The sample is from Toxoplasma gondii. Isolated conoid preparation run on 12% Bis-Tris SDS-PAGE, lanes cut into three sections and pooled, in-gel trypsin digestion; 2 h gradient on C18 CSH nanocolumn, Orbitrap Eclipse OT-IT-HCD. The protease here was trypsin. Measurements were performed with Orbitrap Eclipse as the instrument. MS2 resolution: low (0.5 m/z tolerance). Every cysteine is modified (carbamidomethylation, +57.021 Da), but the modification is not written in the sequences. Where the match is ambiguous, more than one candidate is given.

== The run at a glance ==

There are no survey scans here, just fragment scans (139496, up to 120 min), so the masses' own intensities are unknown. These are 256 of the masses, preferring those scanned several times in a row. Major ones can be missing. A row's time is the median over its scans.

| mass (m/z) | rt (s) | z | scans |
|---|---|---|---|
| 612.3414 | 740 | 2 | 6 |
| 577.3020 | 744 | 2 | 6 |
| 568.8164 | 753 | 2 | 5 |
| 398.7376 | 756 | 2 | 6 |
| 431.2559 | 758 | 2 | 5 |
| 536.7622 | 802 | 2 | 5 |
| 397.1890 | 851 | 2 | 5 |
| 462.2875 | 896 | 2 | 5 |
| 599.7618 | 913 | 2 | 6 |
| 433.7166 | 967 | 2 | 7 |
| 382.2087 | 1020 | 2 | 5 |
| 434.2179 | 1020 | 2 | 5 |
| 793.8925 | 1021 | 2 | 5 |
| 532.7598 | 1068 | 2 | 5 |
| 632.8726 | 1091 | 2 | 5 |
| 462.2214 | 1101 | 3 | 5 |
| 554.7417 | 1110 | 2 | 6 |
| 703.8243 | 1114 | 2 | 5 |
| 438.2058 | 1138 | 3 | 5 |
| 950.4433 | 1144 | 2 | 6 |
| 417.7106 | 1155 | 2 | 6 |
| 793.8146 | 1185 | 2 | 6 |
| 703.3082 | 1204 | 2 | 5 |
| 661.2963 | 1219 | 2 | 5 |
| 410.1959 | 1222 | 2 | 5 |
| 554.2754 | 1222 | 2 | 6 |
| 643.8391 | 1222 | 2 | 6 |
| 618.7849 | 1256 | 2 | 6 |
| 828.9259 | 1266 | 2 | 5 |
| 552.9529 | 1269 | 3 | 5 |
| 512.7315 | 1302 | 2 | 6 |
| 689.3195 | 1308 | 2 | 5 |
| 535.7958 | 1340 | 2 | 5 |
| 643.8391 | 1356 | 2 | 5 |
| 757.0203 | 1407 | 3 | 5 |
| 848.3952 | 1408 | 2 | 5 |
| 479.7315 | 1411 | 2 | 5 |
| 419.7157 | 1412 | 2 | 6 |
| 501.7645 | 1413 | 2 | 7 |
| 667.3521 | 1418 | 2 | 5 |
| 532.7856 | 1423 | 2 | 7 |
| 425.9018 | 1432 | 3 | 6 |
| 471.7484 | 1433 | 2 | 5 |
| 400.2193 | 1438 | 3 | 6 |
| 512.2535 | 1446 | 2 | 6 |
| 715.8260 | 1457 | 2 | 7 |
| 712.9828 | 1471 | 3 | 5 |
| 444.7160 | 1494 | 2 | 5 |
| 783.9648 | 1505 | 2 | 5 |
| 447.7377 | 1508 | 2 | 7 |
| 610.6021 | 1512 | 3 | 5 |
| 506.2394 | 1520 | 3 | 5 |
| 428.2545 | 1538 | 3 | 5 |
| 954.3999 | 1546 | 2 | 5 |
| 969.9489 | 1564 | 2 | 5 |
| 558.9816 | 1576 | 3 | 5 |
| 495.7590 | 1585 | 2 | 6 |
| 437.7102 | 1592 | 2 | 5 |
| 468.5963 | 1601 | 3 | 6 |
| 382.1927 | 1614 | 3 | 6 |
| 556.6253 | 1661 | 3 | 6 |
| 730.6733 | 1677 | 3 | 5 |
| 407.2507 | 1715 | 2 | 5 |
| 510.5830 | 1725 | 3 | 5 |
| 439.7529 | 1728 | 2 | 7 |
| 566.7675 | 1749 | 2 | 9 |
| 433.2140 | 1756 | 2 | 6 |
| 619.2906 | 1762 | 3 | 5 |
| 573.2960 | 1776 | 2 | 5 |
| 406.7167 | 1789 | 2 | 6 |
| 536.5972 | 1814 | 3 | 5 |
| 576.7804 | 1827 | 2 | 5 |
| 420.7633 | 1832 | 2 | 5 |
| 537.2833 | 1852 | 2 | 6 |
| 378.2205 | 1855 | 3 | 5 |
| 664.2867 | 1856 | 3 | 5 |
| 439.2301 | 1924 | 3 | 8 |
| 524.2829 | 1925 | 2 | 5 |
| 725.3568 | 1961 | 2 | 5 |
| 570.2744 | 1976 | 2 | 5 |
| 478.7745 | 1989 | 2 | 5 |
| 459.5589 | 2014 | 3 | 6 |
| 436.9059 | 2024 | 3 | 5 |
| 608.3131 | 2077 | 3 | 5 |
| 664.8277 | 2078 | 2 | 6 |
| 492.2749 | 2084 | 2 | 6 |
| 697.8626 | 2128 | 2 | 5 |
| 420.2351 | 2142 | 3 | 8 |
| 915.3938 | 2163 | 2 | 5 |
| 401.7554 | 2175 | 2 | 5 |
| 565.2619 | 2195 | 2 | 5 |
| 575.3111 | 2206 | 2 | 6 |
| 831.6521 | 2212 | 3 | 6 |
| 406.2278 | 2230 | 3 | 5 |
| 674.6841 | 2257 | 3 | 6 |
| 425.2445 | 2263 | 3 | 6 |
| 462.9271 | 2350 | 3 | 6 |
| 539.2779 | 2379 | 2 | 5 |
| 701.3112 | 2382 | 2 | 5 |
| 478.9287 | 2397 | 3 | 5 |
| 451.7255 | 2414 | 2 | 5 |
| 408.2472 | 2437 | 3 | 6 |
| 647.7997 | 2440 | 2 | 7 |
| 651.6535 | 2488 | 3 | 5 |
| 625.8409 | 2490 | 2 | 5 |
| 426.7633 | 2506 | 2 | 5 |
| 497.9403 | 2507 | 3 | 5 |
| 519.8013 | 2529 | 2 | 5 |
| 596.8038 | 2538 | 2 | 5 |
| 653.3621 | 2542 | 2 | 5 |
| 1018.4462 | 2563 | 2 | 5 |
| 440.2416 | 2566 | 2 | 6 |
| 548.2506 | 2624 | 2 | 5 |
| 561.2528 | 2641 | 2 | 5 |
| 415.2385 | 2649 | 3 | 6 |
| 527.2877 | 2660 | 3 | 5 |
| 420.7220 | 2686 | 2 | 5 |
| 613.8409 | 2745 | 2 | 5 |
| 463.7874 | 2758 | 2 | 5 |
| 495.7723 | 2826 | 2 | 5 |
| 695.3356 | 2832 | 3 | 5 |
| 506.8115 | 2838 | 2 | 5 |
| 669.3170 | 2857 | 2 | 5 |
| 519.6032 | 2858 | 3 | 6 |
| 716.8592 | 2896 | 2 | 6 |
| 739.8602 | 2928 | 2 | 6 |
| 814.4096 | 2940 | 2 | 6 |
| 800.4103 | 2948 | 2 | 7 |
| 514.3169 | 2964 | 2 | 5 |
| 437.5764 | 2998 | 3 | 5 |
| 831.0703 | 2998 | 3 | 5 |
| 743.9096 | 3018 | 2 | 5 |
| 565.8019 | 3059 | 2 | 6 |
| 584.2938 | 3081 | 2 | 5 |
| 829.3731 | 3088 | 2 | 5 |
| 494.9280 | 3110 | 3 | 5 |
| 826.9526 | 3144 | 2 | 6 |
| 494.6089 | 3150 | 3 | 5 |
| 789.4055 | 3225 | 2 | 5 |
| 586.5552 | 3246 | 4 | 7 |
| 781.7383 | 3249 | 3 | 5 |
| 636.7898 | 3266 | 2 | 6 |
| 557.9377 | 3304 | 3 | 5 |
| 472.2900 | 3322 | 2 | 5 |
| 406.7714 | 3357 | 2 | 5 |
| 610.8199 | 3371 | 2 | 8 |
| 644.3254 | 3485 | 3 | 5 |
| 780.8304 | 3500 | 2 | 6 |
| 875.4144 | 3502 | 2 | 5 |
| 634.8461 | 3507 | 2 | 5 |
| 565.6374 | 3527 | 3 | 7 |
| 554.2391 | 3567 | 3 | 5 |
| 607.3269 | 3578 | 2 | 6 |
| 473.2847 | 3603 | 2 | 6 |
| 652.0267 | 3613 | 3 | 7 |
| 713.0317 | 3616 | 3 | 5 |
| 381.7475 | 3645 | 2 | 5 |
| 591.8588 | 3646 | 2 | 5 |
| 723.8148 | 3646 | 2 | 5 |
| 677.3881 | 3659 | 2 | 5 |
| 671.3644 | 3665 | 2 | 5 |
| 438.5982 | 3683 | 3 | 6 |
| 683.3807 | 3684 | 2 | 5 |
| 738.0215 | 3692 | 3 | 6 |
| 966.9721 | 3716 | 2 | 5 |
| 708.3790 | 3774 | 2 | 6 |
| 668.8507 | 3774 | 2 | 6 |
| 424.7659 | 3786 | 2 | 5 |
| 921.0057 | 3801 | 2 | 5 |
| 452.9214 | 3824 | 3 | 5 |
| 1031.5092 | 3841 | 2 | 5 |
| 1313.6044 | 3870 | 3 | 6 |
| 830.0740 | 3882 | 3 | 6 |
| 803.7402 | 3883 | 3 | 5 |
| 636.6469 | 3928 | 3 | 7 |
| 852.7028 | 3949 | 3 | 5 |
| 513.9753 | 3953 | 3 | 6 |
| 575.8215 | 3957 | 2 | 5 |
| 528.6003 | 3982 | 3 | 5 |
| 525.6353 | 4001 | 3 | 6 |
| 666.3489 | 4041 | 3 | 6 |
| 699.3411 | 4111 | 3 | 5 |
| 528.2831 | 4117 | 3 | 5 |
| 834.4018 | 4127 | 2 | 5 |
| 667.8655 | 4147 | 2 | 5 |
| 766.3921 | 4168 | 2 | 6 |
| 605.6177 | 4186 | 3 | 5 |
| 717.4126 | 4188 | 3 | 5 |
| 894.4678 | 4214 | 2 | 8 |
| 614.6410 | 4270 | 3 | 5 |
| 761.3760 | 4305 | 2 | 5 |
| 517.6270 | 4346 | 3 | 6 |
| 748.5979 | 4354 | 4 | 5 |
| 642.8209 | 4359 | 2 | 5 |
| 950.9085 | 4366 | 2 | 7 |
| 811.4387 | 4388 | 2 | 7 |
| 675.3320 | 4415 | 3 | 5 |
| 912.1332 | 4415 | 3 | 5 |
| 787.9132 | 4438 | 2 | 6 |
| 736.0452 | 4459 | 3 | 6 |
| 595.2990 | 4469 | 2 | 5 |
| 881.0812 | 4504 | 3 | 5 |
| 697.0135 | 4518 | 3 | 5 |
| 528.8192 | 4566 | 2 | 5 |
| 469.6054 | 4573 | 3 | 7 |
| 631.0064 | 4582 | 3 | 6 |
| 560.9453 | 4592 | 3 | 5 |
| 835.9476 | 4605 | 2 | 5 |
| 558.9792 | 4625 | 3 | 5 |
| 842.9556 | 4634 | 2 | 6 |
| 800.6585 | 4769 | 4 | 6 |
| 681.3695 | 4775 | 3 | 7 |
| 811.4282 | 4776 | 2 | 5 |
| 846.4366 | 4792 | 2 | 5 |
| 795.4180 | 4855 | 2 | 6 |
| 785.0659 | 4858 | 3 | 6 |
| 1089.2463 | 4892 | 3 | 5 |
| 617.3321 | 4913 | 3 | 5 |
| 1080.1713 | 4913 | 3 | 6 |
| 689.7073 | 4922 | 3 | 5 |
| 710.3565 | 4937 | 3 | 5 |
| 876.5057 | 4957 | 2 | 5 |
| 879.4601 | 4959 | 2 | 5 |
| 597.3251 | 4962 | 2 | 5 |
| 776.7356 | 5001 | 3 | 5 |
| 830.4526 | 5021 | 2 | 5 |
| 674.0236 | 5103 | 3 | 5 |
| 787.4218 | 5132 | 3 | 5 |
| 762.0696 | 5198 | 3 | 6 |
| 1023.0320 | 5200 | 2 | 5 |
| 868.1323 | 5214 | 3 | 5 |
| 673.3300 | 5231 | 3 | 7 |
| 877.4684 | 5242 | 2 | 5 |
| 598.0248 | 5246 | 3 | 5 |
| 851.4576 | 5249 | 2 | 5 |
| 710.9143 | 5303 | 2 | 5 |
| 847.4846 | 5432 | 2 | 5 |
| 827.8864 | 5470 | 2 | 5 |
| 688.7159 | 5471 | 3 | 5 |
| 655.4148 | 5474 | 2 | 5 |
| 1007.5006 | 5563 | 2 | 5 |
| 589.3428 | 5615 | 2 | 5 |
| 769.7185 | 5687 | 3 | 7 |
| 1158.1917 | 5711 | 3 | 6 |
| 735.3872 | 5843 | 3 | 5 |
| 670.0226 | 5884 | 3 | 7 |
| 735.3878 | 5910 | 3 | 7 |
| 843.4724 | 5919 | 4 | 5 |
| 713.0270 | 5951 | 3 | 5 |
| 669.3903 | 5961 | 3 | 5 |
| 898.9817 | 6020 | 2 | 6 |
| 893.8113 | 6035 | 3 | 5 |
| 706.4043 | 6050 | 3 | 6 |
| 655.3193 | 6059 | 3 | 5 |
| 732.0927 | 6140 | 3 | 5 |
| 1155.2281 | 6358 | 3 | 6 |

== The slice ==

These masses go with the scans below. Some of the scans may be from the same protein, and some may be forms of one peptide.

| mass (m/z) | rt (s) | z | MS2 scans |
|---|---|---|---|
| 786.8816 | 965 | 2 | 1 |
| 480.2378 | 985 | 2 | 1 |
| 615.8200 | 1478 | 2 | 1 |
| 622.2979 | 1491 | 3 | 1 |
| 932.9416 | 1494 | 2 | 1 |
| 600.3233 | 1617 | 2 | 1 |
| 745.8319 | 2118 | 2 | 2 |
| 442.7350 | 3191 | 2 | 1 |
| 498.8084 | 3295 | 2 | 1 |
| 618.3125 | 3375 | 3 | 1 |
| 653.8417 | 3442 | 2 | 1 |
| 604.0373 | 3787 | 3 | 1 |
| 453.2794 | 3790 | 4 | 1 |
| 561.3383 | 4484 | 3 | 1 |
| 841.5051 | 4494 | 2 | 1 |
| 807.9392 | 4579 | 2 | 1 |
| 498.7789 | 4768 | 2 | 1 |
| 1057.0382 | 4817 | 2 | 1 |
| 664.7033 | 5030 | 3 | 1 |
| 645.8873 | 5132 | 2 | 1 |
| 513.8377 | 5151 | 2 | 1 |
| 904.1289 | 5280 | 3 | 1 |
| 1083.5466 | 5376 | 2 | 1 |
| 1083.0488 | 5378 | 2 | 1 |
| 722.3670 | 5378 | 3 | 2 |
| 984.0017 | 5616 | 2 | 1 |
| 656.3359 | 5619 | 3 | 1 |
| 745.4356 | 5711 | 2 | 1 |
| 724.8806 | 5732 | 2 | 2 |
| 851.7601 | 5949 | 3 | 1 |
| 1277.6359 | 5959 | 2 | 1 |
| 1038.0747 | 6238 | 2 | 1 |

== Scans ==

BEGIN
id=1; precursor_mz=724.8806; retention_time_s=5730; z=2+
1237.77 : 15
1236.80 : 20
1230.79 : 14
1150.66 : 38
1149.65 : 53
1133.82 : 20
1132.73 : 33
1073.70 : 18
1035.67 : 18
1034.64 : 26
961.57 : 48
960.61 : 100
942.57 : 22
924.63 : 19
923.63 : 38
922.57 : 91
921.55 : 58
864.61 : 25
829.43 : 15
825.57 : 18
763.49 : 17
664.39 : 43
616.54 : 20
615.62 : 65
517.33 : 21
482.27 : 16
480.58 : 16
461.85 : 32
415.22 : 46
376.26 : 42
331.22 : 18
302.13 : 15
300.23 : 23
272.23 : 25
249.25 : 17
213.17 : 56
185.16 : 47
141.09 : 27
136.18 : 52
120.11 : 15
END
Proposed sequence: LWDLGTVFGVEGR
Confidence: confident, 99%
Alternatives: -
Source protein: Myosin head (Motor domain) domain-containing protein (TGME49_291020, S8F3J9)
Ions assigned: imm. F (120.11), a2 (272.23), b2 (300.23), b3 (415.22), y5 (517.33), y6 (664.39), y7 (763.49), y8 (864.61), y9 (921.55), y10 (1034.64), y10 isotope (1035.67), y11 (1149.65), y11 isotope (1150.66)

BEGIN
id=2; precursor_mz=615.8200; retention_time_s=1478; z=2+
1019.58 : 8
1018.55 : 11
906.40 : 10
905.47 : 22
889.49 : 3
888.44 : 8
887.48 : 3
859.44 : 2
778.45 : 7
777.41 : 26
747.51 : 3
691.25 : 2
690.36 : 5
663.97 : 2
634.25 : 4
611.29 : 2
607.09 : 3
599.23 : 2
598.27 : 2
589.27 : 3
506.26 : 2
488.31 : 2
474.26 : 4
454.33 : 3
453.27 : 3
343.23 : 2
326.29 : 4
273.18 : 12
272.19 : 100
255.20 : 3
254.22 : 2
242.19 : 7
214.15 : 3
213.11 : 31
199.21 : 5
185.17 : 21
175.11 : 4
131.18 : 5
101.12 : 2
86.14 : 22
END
Proposed sequence: VLIQSTDSDPR
Confidence: confident, 99%
Alternatives: -
Source protein: Myosin head (Motor domain) domain-containing protein (TGME49_291020, S8F3J9)
Ions assigned: imm. L/I (86.14), y1 (175.11), a2 (185.17), b2 (213.11), y2-H2O (254.22), y2-NH3 (255.20), y2 (272.19), b3 (326.29), y8++ (453.27), b4 (454.33), y4 (474.26), y5 (589.27), parent-H2O++ (607.09), y6 (690.36), y6 isotope (691.25), y7 (777.41), y7 isotope (778.45), y8-H2O (887.48), y8-NH3 (888.44), y8-NH3 isotope (889.49), y8 (905.47), y8 isotope (906.40), y9 (1018.55), y9 isotope (1019.58)

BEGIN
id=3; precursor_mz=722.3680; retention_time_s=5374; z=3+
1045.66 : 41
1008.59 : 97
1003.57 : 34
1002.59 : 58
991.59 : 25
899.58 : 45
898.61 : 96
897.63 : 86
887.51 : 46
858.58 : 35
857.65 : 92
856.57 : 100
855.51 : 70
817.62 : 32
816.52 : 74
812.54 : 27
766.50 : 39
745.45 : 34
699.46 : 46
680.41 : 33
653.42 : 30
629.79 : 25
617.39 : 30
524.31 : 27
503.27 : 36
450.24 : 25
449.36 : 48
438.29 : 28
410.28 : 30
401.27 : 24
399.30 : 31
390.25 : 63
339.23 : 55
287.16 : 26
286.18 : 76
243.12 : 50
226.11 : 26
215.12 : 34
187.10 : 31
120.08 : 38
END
Proposed sequence: NQFILTFGELDAAQDNIQK
Confidence: fairly confident, 90%
Alternatives: -
Source protein: Myosin head (Motor domain) domain-containing protein (TGME49_291020, S8F3J9)
Ions assigned: imm. F (120.08), a2 (215.12), b2-NH3 (226.11), b2 (243.12), b3 (390.25), b4 (503.27), y5 (617.39), b6-H2O (699.46), y6 (745.45), y7 (816.52), y7 isotope (817.62), y8 (887.51), y9 (1002.59), y9 isotope (1003.57)

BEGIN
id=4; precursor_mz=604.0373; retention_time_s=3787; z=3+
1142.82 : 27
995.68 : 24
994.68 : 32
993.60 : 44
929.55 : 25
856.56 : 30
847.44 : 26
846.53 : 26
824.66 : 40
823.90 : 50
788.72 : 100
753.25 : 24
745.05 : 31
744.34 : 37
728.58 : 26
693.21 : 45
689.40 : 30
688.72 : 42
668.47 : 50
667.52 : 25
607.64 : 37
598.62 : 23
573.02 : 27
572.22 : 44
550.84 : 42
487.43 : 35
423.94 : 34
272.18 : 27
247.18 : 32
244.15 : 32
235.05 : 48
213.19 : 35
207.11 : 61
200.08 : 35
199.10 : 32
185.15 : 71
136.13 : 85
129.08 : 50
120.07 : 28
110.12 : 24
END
Proposed sequence: KALLELPIQHALAPAPK
Confidence: fairly confident, 90%
Alternatives: -
Source protein: Myosin head (Motor domain) domain-containing protein (TGME49_291020, S8F3J9)
Ions assigned: imm. H (110.12), y1-H2O (129.08), b2 (200.08), y2 (244.15), y11++ or b10++ (572.22), b11++ (607.64), y7 (667.52), b6 (668.47), y13++ (693.21), y11 (1142.82)

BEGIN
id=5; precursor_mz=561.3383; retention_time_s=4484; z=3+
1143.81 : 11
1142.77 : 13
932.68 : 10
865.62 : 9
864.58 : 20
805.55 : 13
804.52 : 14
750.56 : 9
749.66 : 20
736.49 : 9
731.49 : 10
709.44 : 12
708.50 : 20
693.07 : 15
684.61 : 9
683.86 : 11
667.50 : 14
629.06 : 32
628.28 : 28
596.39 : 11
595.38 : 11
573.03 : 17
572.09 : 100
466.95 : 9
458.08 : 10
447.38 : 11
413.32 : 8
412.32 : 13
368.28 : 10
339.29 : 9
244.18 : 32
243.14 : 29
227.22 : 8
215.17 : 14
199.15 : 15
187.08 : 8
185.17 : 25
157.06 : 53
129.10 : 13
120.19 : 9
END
Relative to scan 4, this peptide measures about 128.10 Da lighter. Recurring here: that scan's y2, y7, y11 and y13++.
Proposed sequence: ALLELPIQHALAPAPK
Confidence: confident, 99%
Alternatives: -
Source protein: Myosin head (Motor domain) domain-containing protein (TGME49_291020, S8F3J9)
Ions assigned: y1-H2O (129.10), a2 (157.06), b2 (185.17), y2-NH3 (227.22), y2 (244.18), y4 (412.32), y9++ (466.95), y11++ (572.09), y6 (596.39), y12++ (628.28), y7 (667.50), b13++ (684.61), y13++ (693.07), y14++ (749.66), y8 (804.52), y9 (932.68), y11 (1142.77), y11 isotope (1143.81)

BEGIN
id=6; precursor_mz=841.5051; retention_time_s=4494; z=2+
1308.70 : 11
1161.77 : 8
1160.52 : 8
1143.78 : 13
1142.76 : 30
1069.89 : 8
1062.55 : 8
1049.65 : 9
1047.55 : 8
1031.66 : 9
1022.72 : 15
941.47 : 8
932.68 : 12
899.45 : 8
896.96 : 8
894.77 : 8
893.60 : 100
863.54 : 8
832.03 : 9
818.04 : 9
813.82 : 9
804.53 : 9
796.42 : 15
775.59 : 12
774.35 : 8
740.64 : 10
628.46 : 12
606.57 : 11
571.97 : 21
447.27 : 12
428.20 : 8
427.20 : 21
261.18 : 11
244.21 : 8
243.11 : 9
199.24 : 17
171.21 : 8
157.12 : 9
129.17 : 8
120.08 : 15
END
The same neutral mass as scan 5, at another charge and at about the same time. Shared peaks include scan 5's y8, y9, y11, y11++ and y12++.
Proposed sequence: ALLELPIQHALAPAPK
Confidence: fairly confident, 90%
Alternatives: -
Source protein: Myosin head (Motor domain) domain-containing protein (TGME49_291020, S8F3J9)
Ions assigned: y1-H2O (129.17), a2 (157.12), b4 (427.20), b4 isotope (428.20), y11++ (571.97), y12++ (628.46), y14-H2O++ (740.64), y8 (804.53), y9 (932.68), b10-NH3 (1069.89), y11 (1142.76), y11 isotope (1143.78)

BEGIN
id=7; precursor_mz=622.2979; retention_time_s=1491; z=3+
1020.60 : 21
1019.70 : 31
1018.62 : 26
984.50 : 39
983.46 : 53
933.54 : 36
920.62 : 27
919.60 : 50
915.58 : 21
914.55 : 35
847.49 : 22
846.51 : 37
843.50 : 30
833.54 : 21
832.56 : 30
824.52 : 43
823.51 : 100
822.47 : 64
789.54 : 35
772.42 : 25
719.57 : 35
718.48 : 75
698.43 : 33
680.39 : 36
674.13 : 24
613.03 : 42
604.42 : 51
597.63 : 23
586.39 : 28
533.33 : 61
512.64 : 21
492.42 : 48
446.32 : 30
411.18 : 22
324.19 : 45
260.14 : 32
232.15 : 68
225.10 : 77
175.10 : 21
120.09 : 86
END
Proposed sequence: SHVEGSTFSSGANASGTLR
Confidence: confident, 99%
Alternatives: -
Source protein: Myosin head (Motor domain) domain-containing protein (TGME49_291020, S8F3J9)
Ions assigned: imm. F (120.09), y1 (175.10), b2 (225.10), b3 (324.19), y4 (446.32), y5 (533.33), y6-H2O (586.39), y6 (604.42), b7-H2O (680.39), b7 (698.43), y7 (718.48), y7 isotope (719.57), y8-NH3 (772.42), y8 or b17++ (789.54), y9 (846.51), y9 isotope (847.49), y10 (933.54)

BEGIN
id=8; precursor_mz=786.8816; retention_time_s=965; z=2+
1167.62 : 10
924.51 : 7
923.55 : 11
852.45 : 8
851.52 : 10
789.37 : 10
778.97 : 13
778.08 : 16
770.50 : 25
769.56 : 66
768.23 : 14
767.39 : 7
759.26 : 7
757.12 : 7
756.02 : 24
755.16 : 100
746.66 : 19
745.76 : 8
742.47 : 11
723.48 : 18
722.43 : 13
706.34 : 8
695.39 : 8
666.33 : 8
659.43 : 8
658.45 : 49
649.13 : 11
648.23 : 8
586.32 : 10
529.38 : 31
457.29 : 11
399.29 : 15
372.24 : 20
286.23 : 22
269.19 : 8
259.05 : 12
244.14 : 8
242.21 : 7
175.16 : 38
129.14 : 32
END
Proposed sequence: GGVKDEHQGPVFM[Oxidation]R
Confidence: fairly confident, 90%
Alternatives: -
Source protein: Myosin head (Motor domain) domain-containing protein (TGME49_291020, S8F3J9)
Ions assigned: y1 (175.16), b5 (457.29), b6 (586.32), y5-NH3 (648.23), a7 (695.39), b7-NH3 (706.34), y6 (722.43), b7 (723.48), parent-H2O++ (778.08), b8 (851.52)

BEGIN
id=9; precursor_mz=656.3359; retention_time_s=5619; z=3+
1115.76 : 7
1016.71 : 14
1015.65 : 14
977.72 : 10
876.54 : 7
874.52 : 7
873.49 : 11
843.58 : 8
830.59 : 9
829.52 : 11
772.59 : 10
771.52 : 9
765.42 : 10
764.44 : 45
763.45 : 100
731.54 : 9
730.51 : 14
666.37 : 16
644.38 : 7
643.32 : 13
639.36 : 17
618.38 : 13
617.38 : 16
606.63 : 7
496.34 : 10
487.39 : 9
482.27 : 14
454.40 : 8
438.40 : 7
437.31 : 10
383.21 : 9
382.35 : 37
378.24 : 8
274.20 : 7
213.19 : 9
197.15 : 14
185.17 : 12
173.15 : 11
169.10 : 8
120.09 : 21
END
Proposed sequence: LSPSPDVFFTLPGYEAAR
Confidence: fairly confident, 90%
Alternatives: -
Source protein: Myosin head (Motor domain) domain-containing protein (TGME49_291020, S8F3J9)
Ions assigned: imm. F (120.09), a2 (173.15), y7++ (382.35), a5 (454.40), b5 (482.27), y6 (666.37), y7 (763.45), y7 isotope (764.44), b8 (843.58), y8 (876.54), y9 (977.72)

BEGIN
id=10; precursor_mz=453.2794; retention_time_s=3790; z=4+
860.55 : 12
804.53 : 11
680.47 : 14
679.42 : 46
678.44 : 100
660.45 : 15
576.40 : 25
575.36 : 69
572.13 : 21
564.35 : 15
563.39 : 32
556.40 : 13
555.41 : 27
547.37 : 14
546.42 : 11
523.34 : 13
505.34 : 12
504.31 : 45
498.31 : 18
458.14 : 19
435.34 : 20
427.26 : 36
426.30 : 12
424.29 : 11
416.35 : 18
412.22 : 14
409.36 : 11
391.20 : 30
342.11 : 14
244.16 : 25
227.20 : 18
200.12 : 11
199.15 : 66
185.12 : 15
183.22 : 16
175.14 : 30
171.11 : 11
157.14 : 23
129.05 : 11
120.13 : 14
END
Compared with scan 6, the neutral mass is about 128.09 Da heavier. Shared peaks include that scan's y8 and y11++. Moved by the same mass: that scan's b4 to 555.41 (b5 here).
Proposed sequence: KALLELPIQHALAPAPK
Confidence: confident, 99%
Alternatives: -
Source protein: Myosin head (Motor domain) domain-containing protein (TGME49_291020, S8F3J9)
Ions assigned: y1-H2O (129.05), b3++ (157.14), y2-NH3 (227.20), y2 (244.16), b4-NH3 (409.36), y4 (412.22), b4 (426.30), b9++ (504.31), y10++ or b15+++ (523.34), b5 (555.41), b5 isotope (556.40), y11++ (572.13), y8 (804.53), b8-H2O (860.55)

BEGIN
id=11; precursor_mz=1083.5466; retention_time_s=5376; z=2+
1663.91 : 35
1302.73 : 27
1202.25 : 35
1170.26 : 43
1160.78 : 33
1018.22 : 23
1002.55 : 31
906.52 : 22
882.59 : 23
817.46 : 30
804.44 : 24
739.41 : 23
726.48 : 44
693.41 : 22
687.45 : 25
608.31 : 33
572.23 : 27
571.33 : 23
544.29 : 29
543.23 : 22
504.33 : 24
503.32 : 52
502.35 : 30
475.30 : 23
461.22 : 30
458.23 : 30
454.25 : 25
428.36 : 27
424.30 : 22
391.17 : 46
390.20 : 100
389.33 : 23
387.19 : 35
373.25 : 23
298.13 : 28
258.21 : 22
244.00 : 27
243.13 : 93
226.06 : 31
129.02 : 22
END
Proposed sequence: NQFILTFGELDAAQDNIQK at M+1
Confidence: tentative, 50%
Alternatives: NQFILTFGELDAAQ[Deamidated]DNIQK, doubtful, 30%
Source protein: Myosin head (Motor domain) domain-containing protein (TGME49_291020, S8F3J9), if the peptide is right
Ions assigned for the leading candidate: b2-NH3 (226.06), b2 (243.13), y2-NH3 (258.21), b3-NH3 (373.25), b3 (390.20), a4 (475.30), y4 (502.35), b4 (503.32), b4 isotope (504.33), y9 (1002.55), b15 (1663.91)

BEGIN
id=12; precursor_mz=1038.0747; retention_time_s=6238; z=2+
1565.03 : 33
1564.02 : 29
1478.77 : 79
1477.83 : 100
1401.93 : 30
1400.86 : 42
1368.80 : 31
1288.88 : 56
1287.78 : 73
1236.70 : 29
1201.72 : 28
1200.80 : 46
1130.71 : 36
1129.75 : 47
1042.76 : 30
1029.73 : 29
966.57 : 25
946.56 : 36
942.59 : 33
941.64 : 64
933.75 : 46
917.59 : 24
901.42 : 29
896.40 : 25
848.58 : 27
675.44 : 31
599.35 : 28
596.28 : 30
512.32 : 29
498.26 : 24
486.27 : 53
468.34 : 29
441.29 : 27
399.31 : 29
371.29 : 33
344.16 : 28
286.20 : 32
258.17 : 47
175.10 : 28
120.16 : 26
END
Proposed sequence: LGDLLYLSASTPAAVVDTLR
Confidence: confident, 99%
Alternatives: -
Source protein: Myosin head (Motor domain) domain-containing protein (TGME49_291020, S8F3J9)
Ions assigned: y1 (175.10), a3 (258.17), b3 (286.20), a4 or y3-H2O (371.29), b4 (399.31), b5 (512.32), b6 (675.44), y9 (941.64), y9 isotope (942.59), b9 (946.56), y10 (1042.76), y11 (1129.75), y11 isotope (1130.71), y12 (1200.80), y12 isotope (1201.72), y13 (1287.78), y13 isotope (1288.88), y14 (1400.86), y14 isotope (1401.93), y15 (1564.02), y15 isotope (1565.03)

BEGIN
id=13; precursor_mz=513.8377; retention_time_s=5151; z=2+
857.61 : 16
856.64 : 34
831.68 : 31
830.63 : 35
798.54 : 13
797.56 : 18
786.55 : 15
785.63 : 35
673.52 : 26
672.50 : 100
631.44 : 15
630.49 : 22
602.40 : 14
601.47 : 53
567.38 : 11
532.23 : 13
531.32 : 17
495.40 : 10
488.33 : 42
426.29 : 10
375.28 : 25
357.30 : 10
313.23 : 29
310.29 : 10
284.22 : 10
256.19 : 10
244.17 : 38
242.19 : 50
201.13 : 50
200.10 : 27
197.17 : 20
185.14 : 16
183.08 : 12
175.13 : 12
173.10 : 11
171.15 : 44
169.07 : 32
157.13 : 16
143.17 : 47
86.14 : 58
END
Proposed sequence: GLALALLSIR
Confidence: confident, 99%
Alternatives: -
Source protein: Myosin head (Motor domain) domain-containing protein (TGME49_291020, S8F3J9)
Ions assigned: imm. L/I (86.14), a2 (143.17), y1-H2O (157.13), b2 (171.15), y1 (175.13), b3 (242.19), y3-H2O (357.30), y3 (375.28), b5 (426.29), y4 (488.33), y5 (601.47), y5 isotope (602.40), y6 (672.50), y6 isotope (673.52), y7 (785.63), y7 isotope (786.55), y8 (856.64), y8 isotope (857.61)

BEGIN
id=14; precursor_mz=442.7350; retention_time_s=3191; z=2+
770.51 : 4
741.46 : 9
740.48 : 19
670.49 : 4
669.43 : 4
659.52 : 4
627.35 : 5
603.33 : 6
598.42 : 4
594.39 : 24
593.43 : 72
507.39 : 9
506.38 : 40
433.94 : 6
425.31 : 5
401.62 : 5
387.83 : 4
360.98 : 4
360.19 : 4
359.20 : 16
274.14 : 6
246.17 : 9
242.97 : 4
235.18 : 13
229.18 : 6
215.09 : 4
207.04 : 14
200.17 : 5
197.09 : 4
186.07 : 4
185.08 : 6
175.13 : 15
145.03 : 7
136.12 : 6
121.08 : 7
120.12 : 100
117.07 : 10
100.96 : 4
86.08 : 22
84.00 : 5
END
Proposed sequence: GSFSFLAR
Confidence: confident, 99%
Alternatives: -
Source protein: Myosin head (Motor domain) domain-containing protein (TGME49_291020, S8F3J9)
Ions assigned: imm. L/I (86.08), a2 (117.07), imm. F (120.12), b2 (145.03), y1 (175.13), y2-NH3 (229.18), y2 (246.17), b3-H2O (274.14), y3 (359.20), y3 isotope (360.19), parent-H2O++ (433.94), y4 (506.38), y4 isotope (507.39), y5 (593.43), y5 isotope (594.39), y6 (740.48), y6 isotope (741.46)

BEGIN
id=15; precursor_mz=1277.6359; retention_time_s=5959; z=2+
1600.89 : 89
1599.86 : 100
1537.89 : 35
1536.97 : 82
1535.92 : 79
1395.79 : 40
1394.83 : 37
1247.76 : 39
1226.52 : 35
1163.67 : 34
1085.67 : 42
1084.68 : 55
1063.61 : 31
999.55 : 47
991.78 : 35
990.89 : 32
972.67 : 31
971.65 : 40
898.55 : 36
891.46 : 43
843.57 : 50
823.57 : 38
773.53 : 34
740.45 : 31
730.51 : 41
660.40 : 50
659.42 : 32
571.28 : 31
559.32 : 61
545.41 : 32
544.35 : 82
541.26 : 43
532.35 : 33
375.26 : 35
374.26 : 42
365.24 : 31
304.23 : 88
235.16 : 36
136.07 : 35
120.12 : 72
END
Proposed sequence: GVFAPTPEDSSAFYIQLADLQQR at M+1
Confidence: confident, 99%
Alternatives: -
Source protein: Myosin head (Motor domain) domain-containing protein (TGME49_291020, S8F3J9)
Ions assigned: imm. F (120.12), imm. Y (136.07), b3 (304.23), y4 (544.35), y4 isotope (545.41), y5 (659.42), y6 (730.51), y7 (843.57), y8 (971.65), y8 isotope (972.67), y9 (1084.68), y9 isotope (1085.67), y10 (1247.76), y11 (1394.83)

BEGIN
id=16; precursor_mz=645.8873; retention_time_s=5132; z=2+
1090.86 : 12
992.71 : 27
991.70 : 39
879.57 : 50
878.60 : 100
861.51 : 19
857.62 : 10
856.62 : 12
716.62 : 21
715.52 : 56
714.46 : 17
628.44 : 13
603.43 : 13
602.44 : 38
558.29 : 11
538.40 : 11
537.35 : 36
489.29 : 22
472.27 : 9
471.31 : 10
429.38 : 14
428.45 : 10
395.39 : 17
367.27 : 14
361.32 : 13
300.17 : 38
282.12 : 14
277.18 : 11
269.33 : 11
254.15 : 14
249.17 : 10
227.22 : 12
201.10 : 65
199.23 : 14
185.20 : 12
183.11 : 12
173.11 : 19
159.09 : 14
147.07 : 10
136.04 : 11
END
Proposed sequence: EAVIYLLQTIK
Confidence: confident, 99%
Alternatives: -
Source protein: Myosin head (Motor domain) domain-containing protein (TGME49_291020, S8F3J9)
Ions assigned: imm. Y (136.04), y1 (147.07), a2 (173.11), b2-H2O (183.11), b2 (201.10), b3-H2O (282.12), b3 (300.17), y3 (361.32), b4-H2O (395.39), y4-H2O (471.31), y4 (489.29), b5-H2O (558.29), y5 (602.44), y5 isotope (603.43), y6 (715.52), y6 isotope (716.62), y7-NH3 (861.51), y7 (878.60), y7 isotope (879.57), y8 (991.70), y8 isotope (992.71), y9 (1090.86)

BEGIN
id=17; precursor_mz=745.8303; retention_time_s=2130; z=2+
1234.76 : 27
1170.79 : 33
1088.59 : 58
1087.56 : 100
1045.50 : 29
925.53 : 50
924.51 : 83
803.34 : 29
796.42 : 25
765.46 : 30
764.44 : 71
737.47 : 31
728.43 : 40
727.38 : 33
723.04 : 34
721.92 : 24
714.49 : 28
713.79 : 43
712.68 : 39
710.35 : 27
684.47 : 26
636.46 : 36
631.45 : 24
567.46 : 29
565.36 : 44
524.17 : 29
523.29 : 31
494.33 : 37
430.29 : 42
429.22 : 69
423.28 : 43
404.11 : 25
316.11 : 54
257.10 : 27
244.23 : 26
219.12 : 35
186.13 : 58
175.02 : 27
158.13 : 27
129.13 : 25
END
Proposed sequence: NAAM[Oxidation]YCQAAAFTR
Confidence: confident, 99%
Alternatives: -
Source protein: Myosin head (Motor domain) domain-containing protein (TGME49_291020, S8F3J9)
Ions assigned: a2 or y1-NH3 (158.13), y1 (175.02), b2 (186.13), b3 (257.10), b4 (404.11), y3 (423.28), y4 (494.33), y5 (565.36), b5 (567.46), y6 (636.46), b6-NH3 (710.35), b6 (727.38), y7 (764.44), y7 isotope (765.46), y8 (924.51), y8 isotope (925.53), y9 (1087.56), y9 isotope (1088.59), y10 (1234.76)

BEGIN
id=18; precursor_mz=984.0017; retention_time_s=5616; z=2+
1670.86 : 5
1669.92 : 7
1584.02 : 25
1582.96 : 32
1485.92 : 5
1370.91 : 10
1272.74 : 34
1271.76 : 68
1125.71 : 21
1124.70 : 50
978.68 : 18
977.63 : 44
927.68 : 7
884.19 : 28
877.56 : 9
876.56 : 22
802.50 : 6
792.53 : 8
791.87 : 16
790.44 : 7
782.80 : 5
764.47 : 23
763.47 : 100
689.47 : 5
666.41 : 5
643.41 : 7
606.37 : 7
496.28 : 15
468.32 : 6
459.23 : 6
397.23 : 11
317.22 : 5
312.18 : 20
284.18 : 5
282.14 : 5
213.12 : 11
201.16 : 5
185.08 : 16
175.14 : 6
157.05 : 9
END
Same neutral mass as scan 9, in a different charge state and at about the same time. Shared peaks include scan 9's y6, y7, y8 and y9.
Proposed sequence: LSPSPDVFFTLPGYEAAR
Confidence: confident, 99%
Alternatives: -
Source protein: Myosin head (Motor domain) domain-containing protein (TGME49_291020, S8F3J9)
Ions assigned: y1 (175.14), b2 (201.16), y3 (317.22), y6 (666.41), y7 (763.47), y7 isotope (764.47), y14++ (791.87), y8 (876.56), y8 isotope (877.56), y16++ (884.19), y17++ (927.68), y9 (977.63), y9 isotope (978.68), y10 (1124.70), y10 isotope (1125.71), y11 (1271.76), y11 isotope (1272.74), y12 (1370.91), y13 (1485.92), y14 (1582.96), y14 isotope (1584.02), y15 (1669.92), y15 isotope (1670.86)

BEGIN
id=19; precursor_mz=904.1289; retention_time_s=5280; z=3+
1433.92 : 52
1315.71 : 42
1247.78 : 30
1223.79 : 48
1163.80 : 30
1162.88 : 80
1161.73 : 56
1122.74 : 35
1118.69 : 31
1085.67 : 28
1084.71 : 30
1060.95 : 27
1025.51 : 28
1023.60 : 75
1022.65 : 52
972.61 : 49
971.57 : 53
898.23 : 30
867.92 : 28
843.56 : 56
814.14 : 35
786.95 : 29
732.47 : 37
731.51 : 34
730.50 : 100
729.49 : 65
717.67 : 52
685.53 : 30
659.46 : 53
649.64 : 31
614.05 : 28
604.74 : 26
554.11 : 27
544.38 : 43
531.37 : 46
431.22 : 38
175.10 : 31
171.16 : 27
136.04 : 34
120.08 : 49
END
Proposed sequence: RGVFAPTPEDSSAFYIQLADLQQR at M+1
Confidence: confident, 99%
Alternatives: -
Source protein: Myosin head (Motor domain) domain-containing protein (TGME49_291020, S8F3J9)
Ions assigned: imm. F (120.08), imm. Y (136.04), y1 (175.10), y3 (431.22), b5 (531.37), y4 (544.38), b12-H2O++ (614.05), y5 (659.46), b7 (729.49), y6 (730.50), y6 isotope (731.51), y7 (843.56), parent-H2O+++ (898.23), y8 (971.57), y9 (1084.71), y10 (1247.78), b13 (1315.71)

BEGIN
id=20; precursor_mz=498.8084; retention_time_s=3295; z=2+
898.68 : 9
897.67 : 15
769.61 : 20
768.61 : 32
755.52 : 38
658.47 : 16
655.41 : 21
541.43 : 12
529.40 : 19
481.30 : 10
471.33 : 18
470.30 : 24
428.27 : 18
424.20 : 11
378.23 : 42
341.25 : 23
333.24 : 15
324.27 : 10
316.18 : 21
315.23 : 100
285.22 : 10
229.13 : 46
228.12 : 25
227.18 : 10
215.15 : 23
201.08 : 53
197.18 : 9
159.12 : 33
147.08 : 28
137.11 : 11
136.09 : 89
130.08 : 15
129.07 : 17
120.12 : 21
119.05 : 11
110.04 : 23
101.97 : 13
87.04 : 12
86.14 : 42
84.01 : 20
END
Proposed sequence: VELNIIPAK
Confidence: confident, 99%
Alternatives: -
Source protein: Myosin head (Motor domain) domain-containing protein (TGME49_291020, S8F3J9)
Ions assigned: imm. L/I (86.14), y1-H2O (129.07), y1 (147.08), a2 (201.08), b2 (229.13), y3 (315.23), b3-H2O (324.27), y4 (428.27), y5 (541.43), y6 (655.41), y7 (768.61), y7 isotope (769.61), y8 (897.67), y8 isotope (898.68)

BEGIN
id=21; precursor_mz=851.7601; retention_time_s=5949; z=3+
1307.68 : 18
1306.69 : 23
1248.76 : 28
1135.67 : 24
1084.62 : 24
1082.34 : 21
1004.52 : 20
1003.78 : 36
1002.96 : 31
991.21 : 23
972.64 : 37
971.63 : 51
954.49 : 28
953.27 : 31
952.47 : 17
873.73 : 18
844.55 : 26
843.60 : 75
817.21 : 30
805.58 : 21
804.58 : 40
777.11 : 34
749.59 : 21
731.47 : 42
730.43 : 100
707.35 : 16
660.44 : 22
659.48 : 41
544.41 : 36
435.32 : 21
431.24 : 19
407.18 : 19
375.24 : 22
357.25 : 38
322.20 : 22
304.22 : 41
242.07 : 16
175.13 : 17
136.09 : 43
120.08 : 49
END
Proposed sequence: GVFAPTPEDSSAFYIQLADLQQR
Confidence: confident, 99%
Alternatives: -
Source protein: Myosin head (Motor domain) domain-containing protein (TGME49_291020, S8F3J9)
Ions assigned: imm. F (120.08), imm. Y (136.09), y1 (175.13), b3 (304.22), b4-H2O (357.25), b4 (375.24), y3 (431.24), y4 (544.41), y5 (659.48), y5 isotope (660.44), y6 (730.43), y6 isotope (731.47), y13++ (777.11), y7 (843.60), y7 isotope (844.55), y8 (971.63), y8 isotope (972.64), y17++ (991.21), y9 (1084.62), y22++ (1248.76), b13 (1306.69), b13 isotope (1307.68)

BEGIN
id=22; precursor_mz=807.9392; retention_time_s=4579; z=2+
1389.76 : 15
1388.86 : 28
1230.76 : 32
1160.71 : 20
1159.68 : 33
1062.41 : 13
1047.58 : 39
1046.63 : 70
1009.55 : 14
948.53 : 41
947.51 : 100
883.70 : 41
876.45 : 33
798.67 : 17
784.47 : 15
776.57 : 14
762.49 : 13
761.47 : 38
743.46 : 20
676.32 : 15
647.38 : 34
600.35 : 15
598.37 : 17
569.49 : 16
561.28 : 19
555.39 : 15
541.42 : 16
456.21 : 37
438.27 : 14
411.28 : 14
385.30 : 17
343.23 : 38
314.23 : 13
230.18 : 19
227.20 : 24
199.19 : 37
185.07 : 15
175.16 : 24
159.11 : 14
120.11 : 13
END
Proposed sequence: LISAALVADSIEQER
Confidence: confident, 99%
Alternatives: -
Source protein: Myosin head (Motor domain) domain-containing protein (TGME49_291020, S8F3J9)
Ions assigned: y1 (175.16), a2 (199.19), b2 (227.20), b3 (314.23), b4 (385.30), b5-H2O (438.27), b5 (456.21), a6 (541.42), y4 (561.28), b6 (569.49), y6-H2O (743.46), y6 (761.47), y6 isotope (762.49), y7 (876.45), y8 (947.51), y8 isotope (948.53), y9 (1046.63), y9 isotope (1047.58), y10 (1159.68), y10 isotope (1160.71), y11 (1230.76), y13 (1388.86), y13 isotope (1389.76)

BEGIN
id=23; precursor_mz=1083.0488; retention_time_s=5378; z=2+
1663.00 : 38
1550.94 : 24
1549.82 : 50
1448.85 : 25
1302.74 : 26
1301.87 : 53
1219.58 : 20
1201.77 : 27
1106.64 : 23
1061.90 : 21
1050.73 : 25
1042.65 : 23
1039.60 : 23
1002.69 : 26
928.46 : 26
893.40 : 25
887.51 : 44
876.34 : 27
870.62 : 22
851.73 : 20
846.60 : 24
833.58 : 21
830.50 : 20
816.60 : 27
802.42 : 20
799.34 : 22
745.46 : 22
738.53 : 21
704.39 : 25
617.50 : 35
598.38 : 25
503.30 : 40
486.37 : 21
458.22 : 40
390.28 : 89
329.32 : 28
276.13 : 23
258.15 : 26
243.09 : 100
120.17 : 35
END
The same neutral mass as scan 3, in a different charge state and at about the same time. The peaks in common include that scan's b2, b3, b4, y5, y6, y7, y8 and y9.
Proposed sequence: NQFILTFGELDAAQDNIQK
Confidence: confident, 99%
Alternatives: -
Source protein: Myosin head (Motor domain) domain-containing protein (TGME49_291020, S8F3J9)
Ions assigned: imm. F (120.17), b2 (243.09), y2-NH3 (258.15), b3 (390.28), b4-NH3 (486.37), b4 (503.30), b5-H2O (598.38), y5 (617.50), y6 (745.46), y7 (816.60), b7-H2O (846.60), y8-NH3 (870.62), y8 (887.51), y9 (1002.69), b9 (1050.73), y12 (1301.87), y12 isotope (1302.74), y13 (1448.85), y14 (1549.82), y14 isotope (1550.94), y15 (1663.00)

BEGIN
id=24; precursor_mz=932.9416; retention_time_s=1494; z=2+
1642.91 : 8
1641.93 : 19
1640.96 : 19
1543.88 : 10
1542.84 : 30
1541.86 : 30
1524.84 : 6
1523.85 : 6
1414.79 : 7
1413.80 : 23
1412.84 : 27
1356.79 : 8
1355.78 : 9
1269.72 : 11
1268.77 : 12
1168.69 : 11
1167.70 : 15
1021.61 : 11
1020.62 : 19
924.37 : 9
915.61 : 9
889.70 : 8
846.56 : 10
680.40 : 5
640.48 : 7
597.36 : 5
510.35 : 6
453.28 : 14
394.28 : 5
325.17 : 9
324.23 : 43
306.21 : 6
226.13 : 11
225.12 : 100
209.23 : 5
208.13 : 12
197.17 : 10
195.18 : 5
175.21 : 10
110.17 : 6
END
Same neutral mass as scan 7, in a different charge state and at about the same time. The peaks in common include that scan's b2, b3, y1 and y9.
Proposed sequence: SHVEGSTFSSGANASGTLR
Confidence: confident, 99%
Alternatives: -
Source protein: Myosin head (Motor domain) domain-containing protein (TGME49_291020, S8F3J9)
Ions assigned: imm. H (110.17), y1 (175.21), a2 (197.17), b2 (225.12), b3-H2O (306.21), b3 (324.23), b4 (453.28), b5 (510.35), b6 (597.36), b7-H2O (680.40), y9 (846.56), y18++ (889.70), y10-H2O (915.61), parent-H2O++ (924.37), y11 (1020.62), y11 isotope (1021.61), y12 (1167.70), y12 isotope (1168.69), y13 (1268.77), y13 isotope (1269.72), y14 (1355.78), y14 isotope (1356.79), y15 (1412.84), y15 isotope (1413.80), y16-H2O (1523.85), y16-NH3 (1524.84), y16 (1541.86), y16 isotope (1542.84), y17 (1640.96), y17 isotope (1641.93)

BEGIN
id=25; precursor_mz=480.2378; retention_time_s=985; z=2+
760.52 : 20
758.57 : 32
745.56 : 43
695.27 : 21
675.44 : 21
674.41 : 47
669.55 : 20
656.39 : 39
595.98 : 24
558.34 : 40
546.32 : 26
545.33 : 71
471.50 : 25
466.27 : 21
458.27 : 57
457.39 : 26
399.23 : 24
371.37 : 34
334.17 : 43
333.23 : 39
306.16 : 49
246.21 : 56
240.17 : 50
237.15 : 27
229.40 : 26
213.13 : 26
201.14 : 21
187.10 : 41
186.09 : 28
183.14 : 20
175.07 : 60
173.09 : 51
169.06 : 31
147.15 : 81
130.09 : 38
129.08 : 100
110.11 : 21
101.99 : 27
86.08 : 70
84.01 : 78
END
Proposed sequence: EGVESPDVK
Confidence: confident, 99%
Alternatives: -
Source protein: Myosin head (Motor domain) domain-containing protein (TGME49_291020, S8F3J9)
Ions assigned: a1 (101.99), y1-H2O (129.08), y1 (147.15), b2-H2O (169.06), b2 (187.10), y2 (246.21), y4 (458.27), parent-H2O++ (471.50), y5 (545.33), y5 isotope (546.32), y6 (674.41), y6 isotope (675.44)

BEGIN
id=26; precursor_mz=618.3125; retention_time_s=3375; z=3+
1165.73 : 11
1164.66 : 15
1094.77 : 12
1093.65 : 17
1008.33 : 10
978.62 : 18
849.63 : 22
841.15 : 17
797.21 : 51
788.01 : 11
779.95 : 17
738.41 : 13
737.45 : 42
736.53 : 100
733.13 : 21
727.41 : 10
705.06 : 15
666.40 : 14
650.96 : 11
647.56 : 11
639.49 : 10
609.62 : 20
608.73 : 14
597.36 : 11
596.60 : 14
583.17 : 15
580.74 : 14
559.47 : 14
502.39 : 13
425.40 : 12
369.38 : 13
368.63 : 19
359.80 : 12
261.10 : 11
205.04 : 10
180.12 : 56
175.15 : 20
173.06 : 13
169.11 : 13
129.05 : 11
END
Proposed sequence: IM[Oxidation]GAGNEADELPHTLLR
Confidence: confident, 99%
Alternatives: -
Source protein: Myosin head (Motor domain) domain-containing protein (TGME49_291020, S8F3J9)
Ions assigned: y1 (175.15), b2 (261.10), y7++ (425.40), y4 (502.39), b11++ (559.47), y16+++ (580.74), y10++ (583.17), y5 (639.49), y11++ (647.56), y13++ (733.13), y6 (736.53), y6 isotope (737.45), y15-H2O++ (788.01), y15++ (797.21), y7 (849.63), y8 (978.62), y9 (1093.65), y9 isotope (1094.77), y10 (1164.66), y10 isotope (1165.73)

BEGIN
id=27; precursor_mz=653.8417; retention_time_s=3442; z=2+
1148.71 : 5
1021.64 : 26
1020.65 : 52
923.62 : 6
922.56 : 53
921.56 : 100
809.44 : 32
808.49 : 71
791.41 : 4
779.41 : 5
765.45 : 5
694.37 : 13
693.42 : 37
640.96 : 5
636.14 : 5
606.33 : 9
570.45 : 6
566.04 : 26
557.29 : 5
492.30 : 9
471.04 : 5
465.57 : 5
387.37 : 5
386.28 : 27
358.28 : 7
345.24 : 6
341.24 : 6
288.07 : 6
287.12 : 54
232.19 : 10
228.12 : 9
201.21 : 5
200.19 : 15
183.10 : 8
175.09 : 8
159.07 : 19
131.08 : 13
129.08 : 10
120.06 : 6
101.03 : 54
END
Proposed sequence: SAQVIDSNFLGR
Confidence: confident, 99%
Alternatives: -
Source protein: Myosin head (Motor domain) domain-containing protein (TGME49_291020, S8F3J9)
Ions assigned: imm. F (120.06), a2 (131.08), b2 (159.07), y1 (175.09), y2 (232.19), b3 (287.12), y3 (345.24), a4 (358.28), b4 (386.28), b4 isotope (387.37), y4 (492.30), y10-H2O++ (566.04), y5 (606.33), y6 (693.42), y6 isotope (694.37), y7-NH3 (791.41), y7 (808.49), y7 isotope (809.44), y8 (921.56), y8 isotope (922.56), y9 (1020.65), y9 isotope (1021.64), y10 (1148.71)

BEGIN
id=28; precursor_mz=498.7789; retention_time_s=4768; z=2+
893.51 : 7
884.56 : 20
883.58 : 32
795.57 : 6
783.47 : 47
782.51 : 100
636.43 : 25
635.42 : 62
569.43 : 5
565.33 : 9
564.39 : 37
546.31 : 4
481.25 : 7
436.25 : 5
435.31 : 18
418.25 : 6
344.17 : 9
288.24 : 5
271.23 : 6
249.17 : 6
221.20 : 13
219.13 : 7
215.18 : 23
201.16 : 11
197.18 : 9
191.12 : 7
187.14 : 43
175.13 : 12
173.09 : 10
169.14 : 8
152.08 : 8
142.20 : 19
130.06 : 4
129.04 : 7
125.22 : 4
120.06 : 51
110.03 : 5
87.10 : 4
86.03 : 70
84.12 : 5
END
Proposed sequence: LTFAEFLR
Confidence: confident, 99%
Alternatives: -
Source protein: Myosin head (Motor domain) domain-containing protein (TGME49_291020, S8F3J9)
Ions assigned: imm. F (120.06), y1 (175.13), a2 (187.14), b2-H2O (197.18), b2 (215.18), y2-NH3 (271.23), y2 (288.24), b3-H2O (344.17), y3-NH3 (418.25), y3 (435.31), y3 isotope (436.25), y4-H2O (546.31), y4 (564.39), y4 isotope (565.33), y5 (635.42), y5 isotope (636.43), y6 (782.51), y6 isotope (783.47), y7 (883.58), y7 isotope (884.56)

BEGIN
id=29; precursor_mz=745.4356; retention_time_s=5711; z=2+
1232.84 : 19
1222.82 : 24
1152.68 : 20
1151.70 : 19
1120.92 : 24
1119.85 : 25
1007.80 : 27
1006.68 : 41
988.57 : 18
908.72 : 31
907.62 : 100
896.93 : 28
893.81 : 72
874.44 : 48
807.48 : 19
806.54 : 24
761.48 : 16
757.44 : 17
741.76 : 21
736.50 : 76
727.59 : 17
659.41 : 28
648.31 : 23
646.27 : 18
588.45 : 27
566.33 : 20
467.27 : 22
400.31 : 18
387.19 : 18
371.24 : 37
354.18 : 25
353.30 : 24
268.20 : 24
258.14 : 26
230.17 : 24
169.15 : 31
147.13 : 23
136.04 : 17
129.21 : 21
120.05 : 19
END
Proposed sequence: QELLVTFASQIIK
Confidence: confident, 99%
Alternatives: -
Source protein: Myosin head (Motor domain) domain-containing protein (TGME49_291020, S8F3J9)
Ions assigned: imm. F (120.05), y1-H2O (129.21), y1 (147.13), a2 (230.17), b2 (258.14), b3-H2O (353.30), b3-NH3 (354.18), b3 (371.24), b4-NH3 (467.27), b5-NH3 (566.33), y5 (588.45), y6 (659.41), parent-H2O++ (736.50), y7 (806.54), y8 (907.62), y8 isotope (908.72), y9-H2O (988.57), y9 (1006.68), y9 isotope (1007.80), y10 (1119.85), y11 (1232.84)

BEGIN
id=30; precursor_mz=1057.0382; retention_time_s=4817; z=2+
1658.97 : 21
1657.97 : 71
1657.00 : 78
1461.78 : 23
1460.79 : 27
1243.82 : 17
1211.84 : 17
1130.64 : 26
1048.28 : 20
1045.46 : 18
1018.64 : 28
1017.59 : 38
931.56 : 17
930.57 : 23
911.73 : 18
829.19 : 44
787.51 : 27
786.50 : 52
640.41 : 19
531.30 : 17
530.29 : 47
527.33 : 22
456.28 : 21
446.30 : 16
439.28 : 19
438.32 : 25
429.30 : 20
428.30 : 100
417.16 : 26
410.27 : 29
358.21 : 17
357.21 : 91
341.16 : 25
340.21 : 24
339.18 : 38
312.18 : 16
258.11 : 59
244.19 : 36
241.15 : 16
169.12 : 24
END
Proposed sequence: QEVVPVGCLLSGSPQDLEGK at M+1
Confidence: confident, 99%
Alternatives: -
Source protein: Myosin head (Motor domain) domain-containing protein (TGME49_291020, S8F3J9)
Ions assigned: b2-NH3 (241.15), b2 (258.11), b3-H2O (339.18), b3 (357.21), b3 isotope (358.21), a4 or y4-H2O (428.30), b4-H2O (438.32), y4 (446.30), b4 (456.28), y7 (786.50), y7 isotope (787.51), y16++ (829.19), y9 (930.57), y9 isotope (931.56), y10 (1017.59), y10 isotope (1018.64), y11 (1130.64), y12 (1243.82), y14 (1460.79), y14 isotope (1461.78), y16 (1657.00), y16 isotope (1657.97)

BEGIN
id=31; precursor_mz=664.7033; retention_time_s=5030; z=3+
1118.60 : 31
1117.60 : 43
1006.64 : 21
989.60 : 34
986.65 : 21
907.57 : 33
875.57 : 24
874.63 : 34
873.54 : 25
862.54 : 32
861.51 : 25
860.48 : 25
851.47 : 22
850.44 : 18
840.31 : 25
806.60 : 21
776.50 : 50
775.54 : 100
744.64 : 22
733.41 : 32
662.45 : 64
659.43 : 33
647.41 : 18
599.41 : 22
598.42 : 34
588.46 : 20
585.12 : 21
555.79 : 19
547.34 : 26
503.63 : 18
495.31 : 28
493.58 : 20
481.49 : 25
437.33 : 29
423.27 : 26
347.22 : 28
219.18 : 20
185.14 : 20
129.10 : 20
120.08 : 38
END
Compared with scan 29, the neutral mass is about 502.23 Da heavier. Recurring here: scan 29's y5, y6, y7, y8 and y9. Shifted by that mass: scan 29's b3 to 873.54 (b8 here).
Proposed sequence: AGAM[Oxidation]RQELLVTFASQIIK
Confidence: confident, 99%
Alternatives: -
Source protein: Myosin head (Motor domain) domain-containing protein (TGME49_291020, S8F3J9)
Ions assigned: imm. F (120.08), b2 (129.10), b4 (347.22), b8++ (437.33), b11-H2O++ (585.12), y5 (588.46), y15+++ (598.42), y6 (659.43), y7 (806.60), b8 (873.54), y8 (907.57), b9 (986.65), y9 (1006.64)

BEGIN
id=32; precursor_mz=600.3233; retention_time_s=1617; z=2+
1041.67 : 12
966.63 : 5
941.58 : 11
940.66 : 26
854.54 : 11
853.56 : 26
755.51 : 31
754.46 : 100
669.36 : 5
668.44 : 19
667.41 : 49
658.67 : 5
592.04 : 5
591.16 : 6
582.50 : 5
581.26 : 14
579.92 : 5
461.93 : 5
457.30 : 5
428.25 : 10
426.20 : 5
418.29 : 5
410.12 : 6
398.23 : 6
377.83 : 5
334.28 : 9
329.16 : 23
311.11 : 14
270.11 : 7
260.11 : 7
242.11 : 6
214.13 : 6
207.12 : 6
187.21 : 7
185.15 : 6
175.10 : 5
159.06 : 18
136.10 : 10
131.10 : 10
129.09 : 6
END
Proposed sequence: SATSVSPLQGPR
Confidence: confident, 99%
Alternatives: -
Source protein: Myosin head (Motor domain) domain-containing protein (TGME49_291020, S8F3J9)
Ions assigned: a2 (131.10), b2 (159.06), y1 (175.10), b3-H2O (242.11), b3 (260.11), b4-H2O or y3 (329.16), y6++ (334.28), y7++ (377.83), a5 (418.29), b5-H2O (428.25), y4 (457.30), y9-H2O++ (461.93), y6 (667.41), y6 isotope (668.44), y7 (754.46), y7 isotope (755.51), y8 (853.56), y8 isotope (854.54), y9 (940.66), y9 isotope (941.58), y10 (1041.67)

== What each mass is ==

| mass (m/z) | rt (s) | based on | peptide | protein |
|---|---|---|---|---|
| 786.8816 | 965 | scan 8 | GGVKDEHQGPVFM[Oxidation]R | Myosin head (Motor domain) domain-containing protein (S8F3J9) |
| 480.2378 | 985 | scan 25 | EGVESPDVK | Myosin head (Motor domain) domain-containing protein (S8F3J9) |
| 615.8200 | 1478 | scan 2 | VLIQSTDSDPR | Myosin head (Motor domain) domain-containing protein (S8F3J9) |
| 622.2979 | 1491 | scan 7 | SHVEGSTFSSGANASGTLR | Myosin head (Motor domain) domain-containing protein (S8F3J9) |
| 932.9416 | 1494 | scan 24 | SHVEGSTFSSGANASGTLR | Myosin head (Motor domain) domain-containing protein (S8F3J9) |
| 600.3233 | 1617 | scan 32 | SATSVSPLQGPR | Myosin head (Motor domain) domain-containing protein (S8F3J9) |
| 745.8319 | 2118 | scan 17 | NAAM[Oxidation]YCQAAAFTR | Myosin head (Motor domain) domain-containing protein (S8F3J9) |
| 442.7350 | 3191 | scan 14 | GSFSFLAR | Myosin head (Motor domain) domain-containing protein (S8F3J9) |
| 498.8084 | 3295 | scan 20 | VELNIIPAK | Myosin head (Motor domain) domain-containing protein (S8F3J9) |
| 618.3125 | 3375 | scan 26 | IM[Oxidation]GAGNEADELPHTLLR | Myosin head (Motor domain) domain-containing protein (S8F3J9) |
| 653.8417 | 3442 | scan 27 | SAQVIDSNFLGR | Myosin head (Motor domain) domain-containing protein (S8F3J9) |
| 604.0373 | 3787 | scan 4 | KALLELPIQHALAPAPK | Myosin head (Motor domain) domain-containing protein (S8F3J9) |
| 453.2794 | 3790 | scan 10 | KALLELPIQHALAPAPK | Myosin head (Motor domain) domain-containing protein (S8F3J9) |
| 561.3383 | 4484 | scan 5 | ALLELPIQHALAPAPK | Myosin head (Motor domain) domain-containing protein (S8F3J9) |
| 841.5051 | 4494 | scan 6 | ALLELPIQHALAPAPK | Myosin head (Motor domain) domain-containing protein (S8F3J9) |
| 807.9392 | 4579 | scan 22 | LISAALVADSIEQER | Myosin head (Motor domain) domain-containing protein (S8F3J9) |
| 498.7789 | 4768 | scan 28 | LTFAEFLR | Myosin head (Motor domain) domain-containing protein (S8F3J9) |
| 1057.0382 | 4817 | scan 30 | QEVVPVGCLLSGSPQDLEGK at M+1 | Myosin head (Motor domain) domain-containing protein (S8F3J9) |
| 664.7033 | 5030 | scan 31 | AGAM[Oxidation]RQELLVTFASQIIK | Myosin head (Motor domain) domain-containing protein (S8F3J9) |
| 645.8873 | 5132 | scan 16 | EAVIYLLQTIK | Myosin head (Motor domain) domain-containing protein (S8F3J9) |
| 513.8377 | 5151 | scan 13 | GLALALLSIR | Myosin head (Motor domain) domain-containing protein (S8F3J9) |
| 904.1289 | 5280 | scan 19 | RGVFAPTPEDSSAFYIQLADLQQR at M+1 | Myosin head (Motor domain) domain-containing protein (S8F3J9) |
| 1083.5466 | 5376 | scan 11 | NQFILTFGELDAAQDNIQK at M+1 (uncertain) | Myosin head (Motor domain) domain-containing protein (S8F3J9), if the peptide is right |
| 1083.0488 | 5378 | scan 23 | NQFILTFGELDAAQDNIQK | Myosin head (Motor domain) domain-containing protein (S8F3J9) |
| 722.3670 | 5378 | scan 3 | NQFILTFGELDAAQDNIQK | Myosin head (Motor domain) domain-containing protein (S8F3J9) |
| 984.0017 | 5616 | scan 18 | LSPSPDVFFTLPGYEAAR | Myosin head (Motor domain) domain-containing protein (S8F3J9) |
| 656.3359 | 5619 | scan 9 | LSPSPDVFFTLPGYEAAR | Myosin head (Motor domain) domain-containing protein (S8F3J9) |
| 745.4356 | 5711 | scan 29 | QELLVTFASQIIK | Myosin head (Motor domain) domain-containing protein (S8F3J9) |
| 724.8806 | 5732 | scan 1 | LWDLGTVFGVEGR | Myosin head (Motor domain) domain-containing protein (S8F3J9) |
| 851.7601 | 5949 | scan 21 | GVFAPTPEDSSAFYIQLADLQQR | Myosin head (Motor domain) domain-containing protein (S8F3J9) |
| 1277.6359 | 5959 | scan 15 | GVFAPTPEDSSAFYIQLADLQQR at M+1 | Myosin head (Motor domain) domain-containing protein (S8F3J9) |
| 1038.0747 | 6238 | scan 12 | LGDLLYLSASTPAAVVDTLR | Myosin head (Motor domain) domain-containing protein (S8F3J9) |

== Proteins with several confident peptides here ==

- Scans 1, 2, 3, 4, 5, 6, 7, 8, 9, 10, 12, 13, 14, 15, 16, 17, 18, 19, 20, 21, 22, 23, 24, 25, 26, 27, 28, 29, 30, 31 and 32: 25 peptides of Myosin head (Motor domain) domain-containing protein (TGME49_291020, S8F3J9). These scans cover residues 205-228, 365-383, 394-406, 431-453, 487-526, 596-614, 798-812, 964-972, 1026-1043, 1058-1071, 1146-1162, 1264-1275, 1411-1418, 1445-1455, 1601-1618, 1634-1642, 1665-1674, 1732-1744, 1768-1784 and 1788-1795 of its 2484 residues. Scan 11 may belong here too.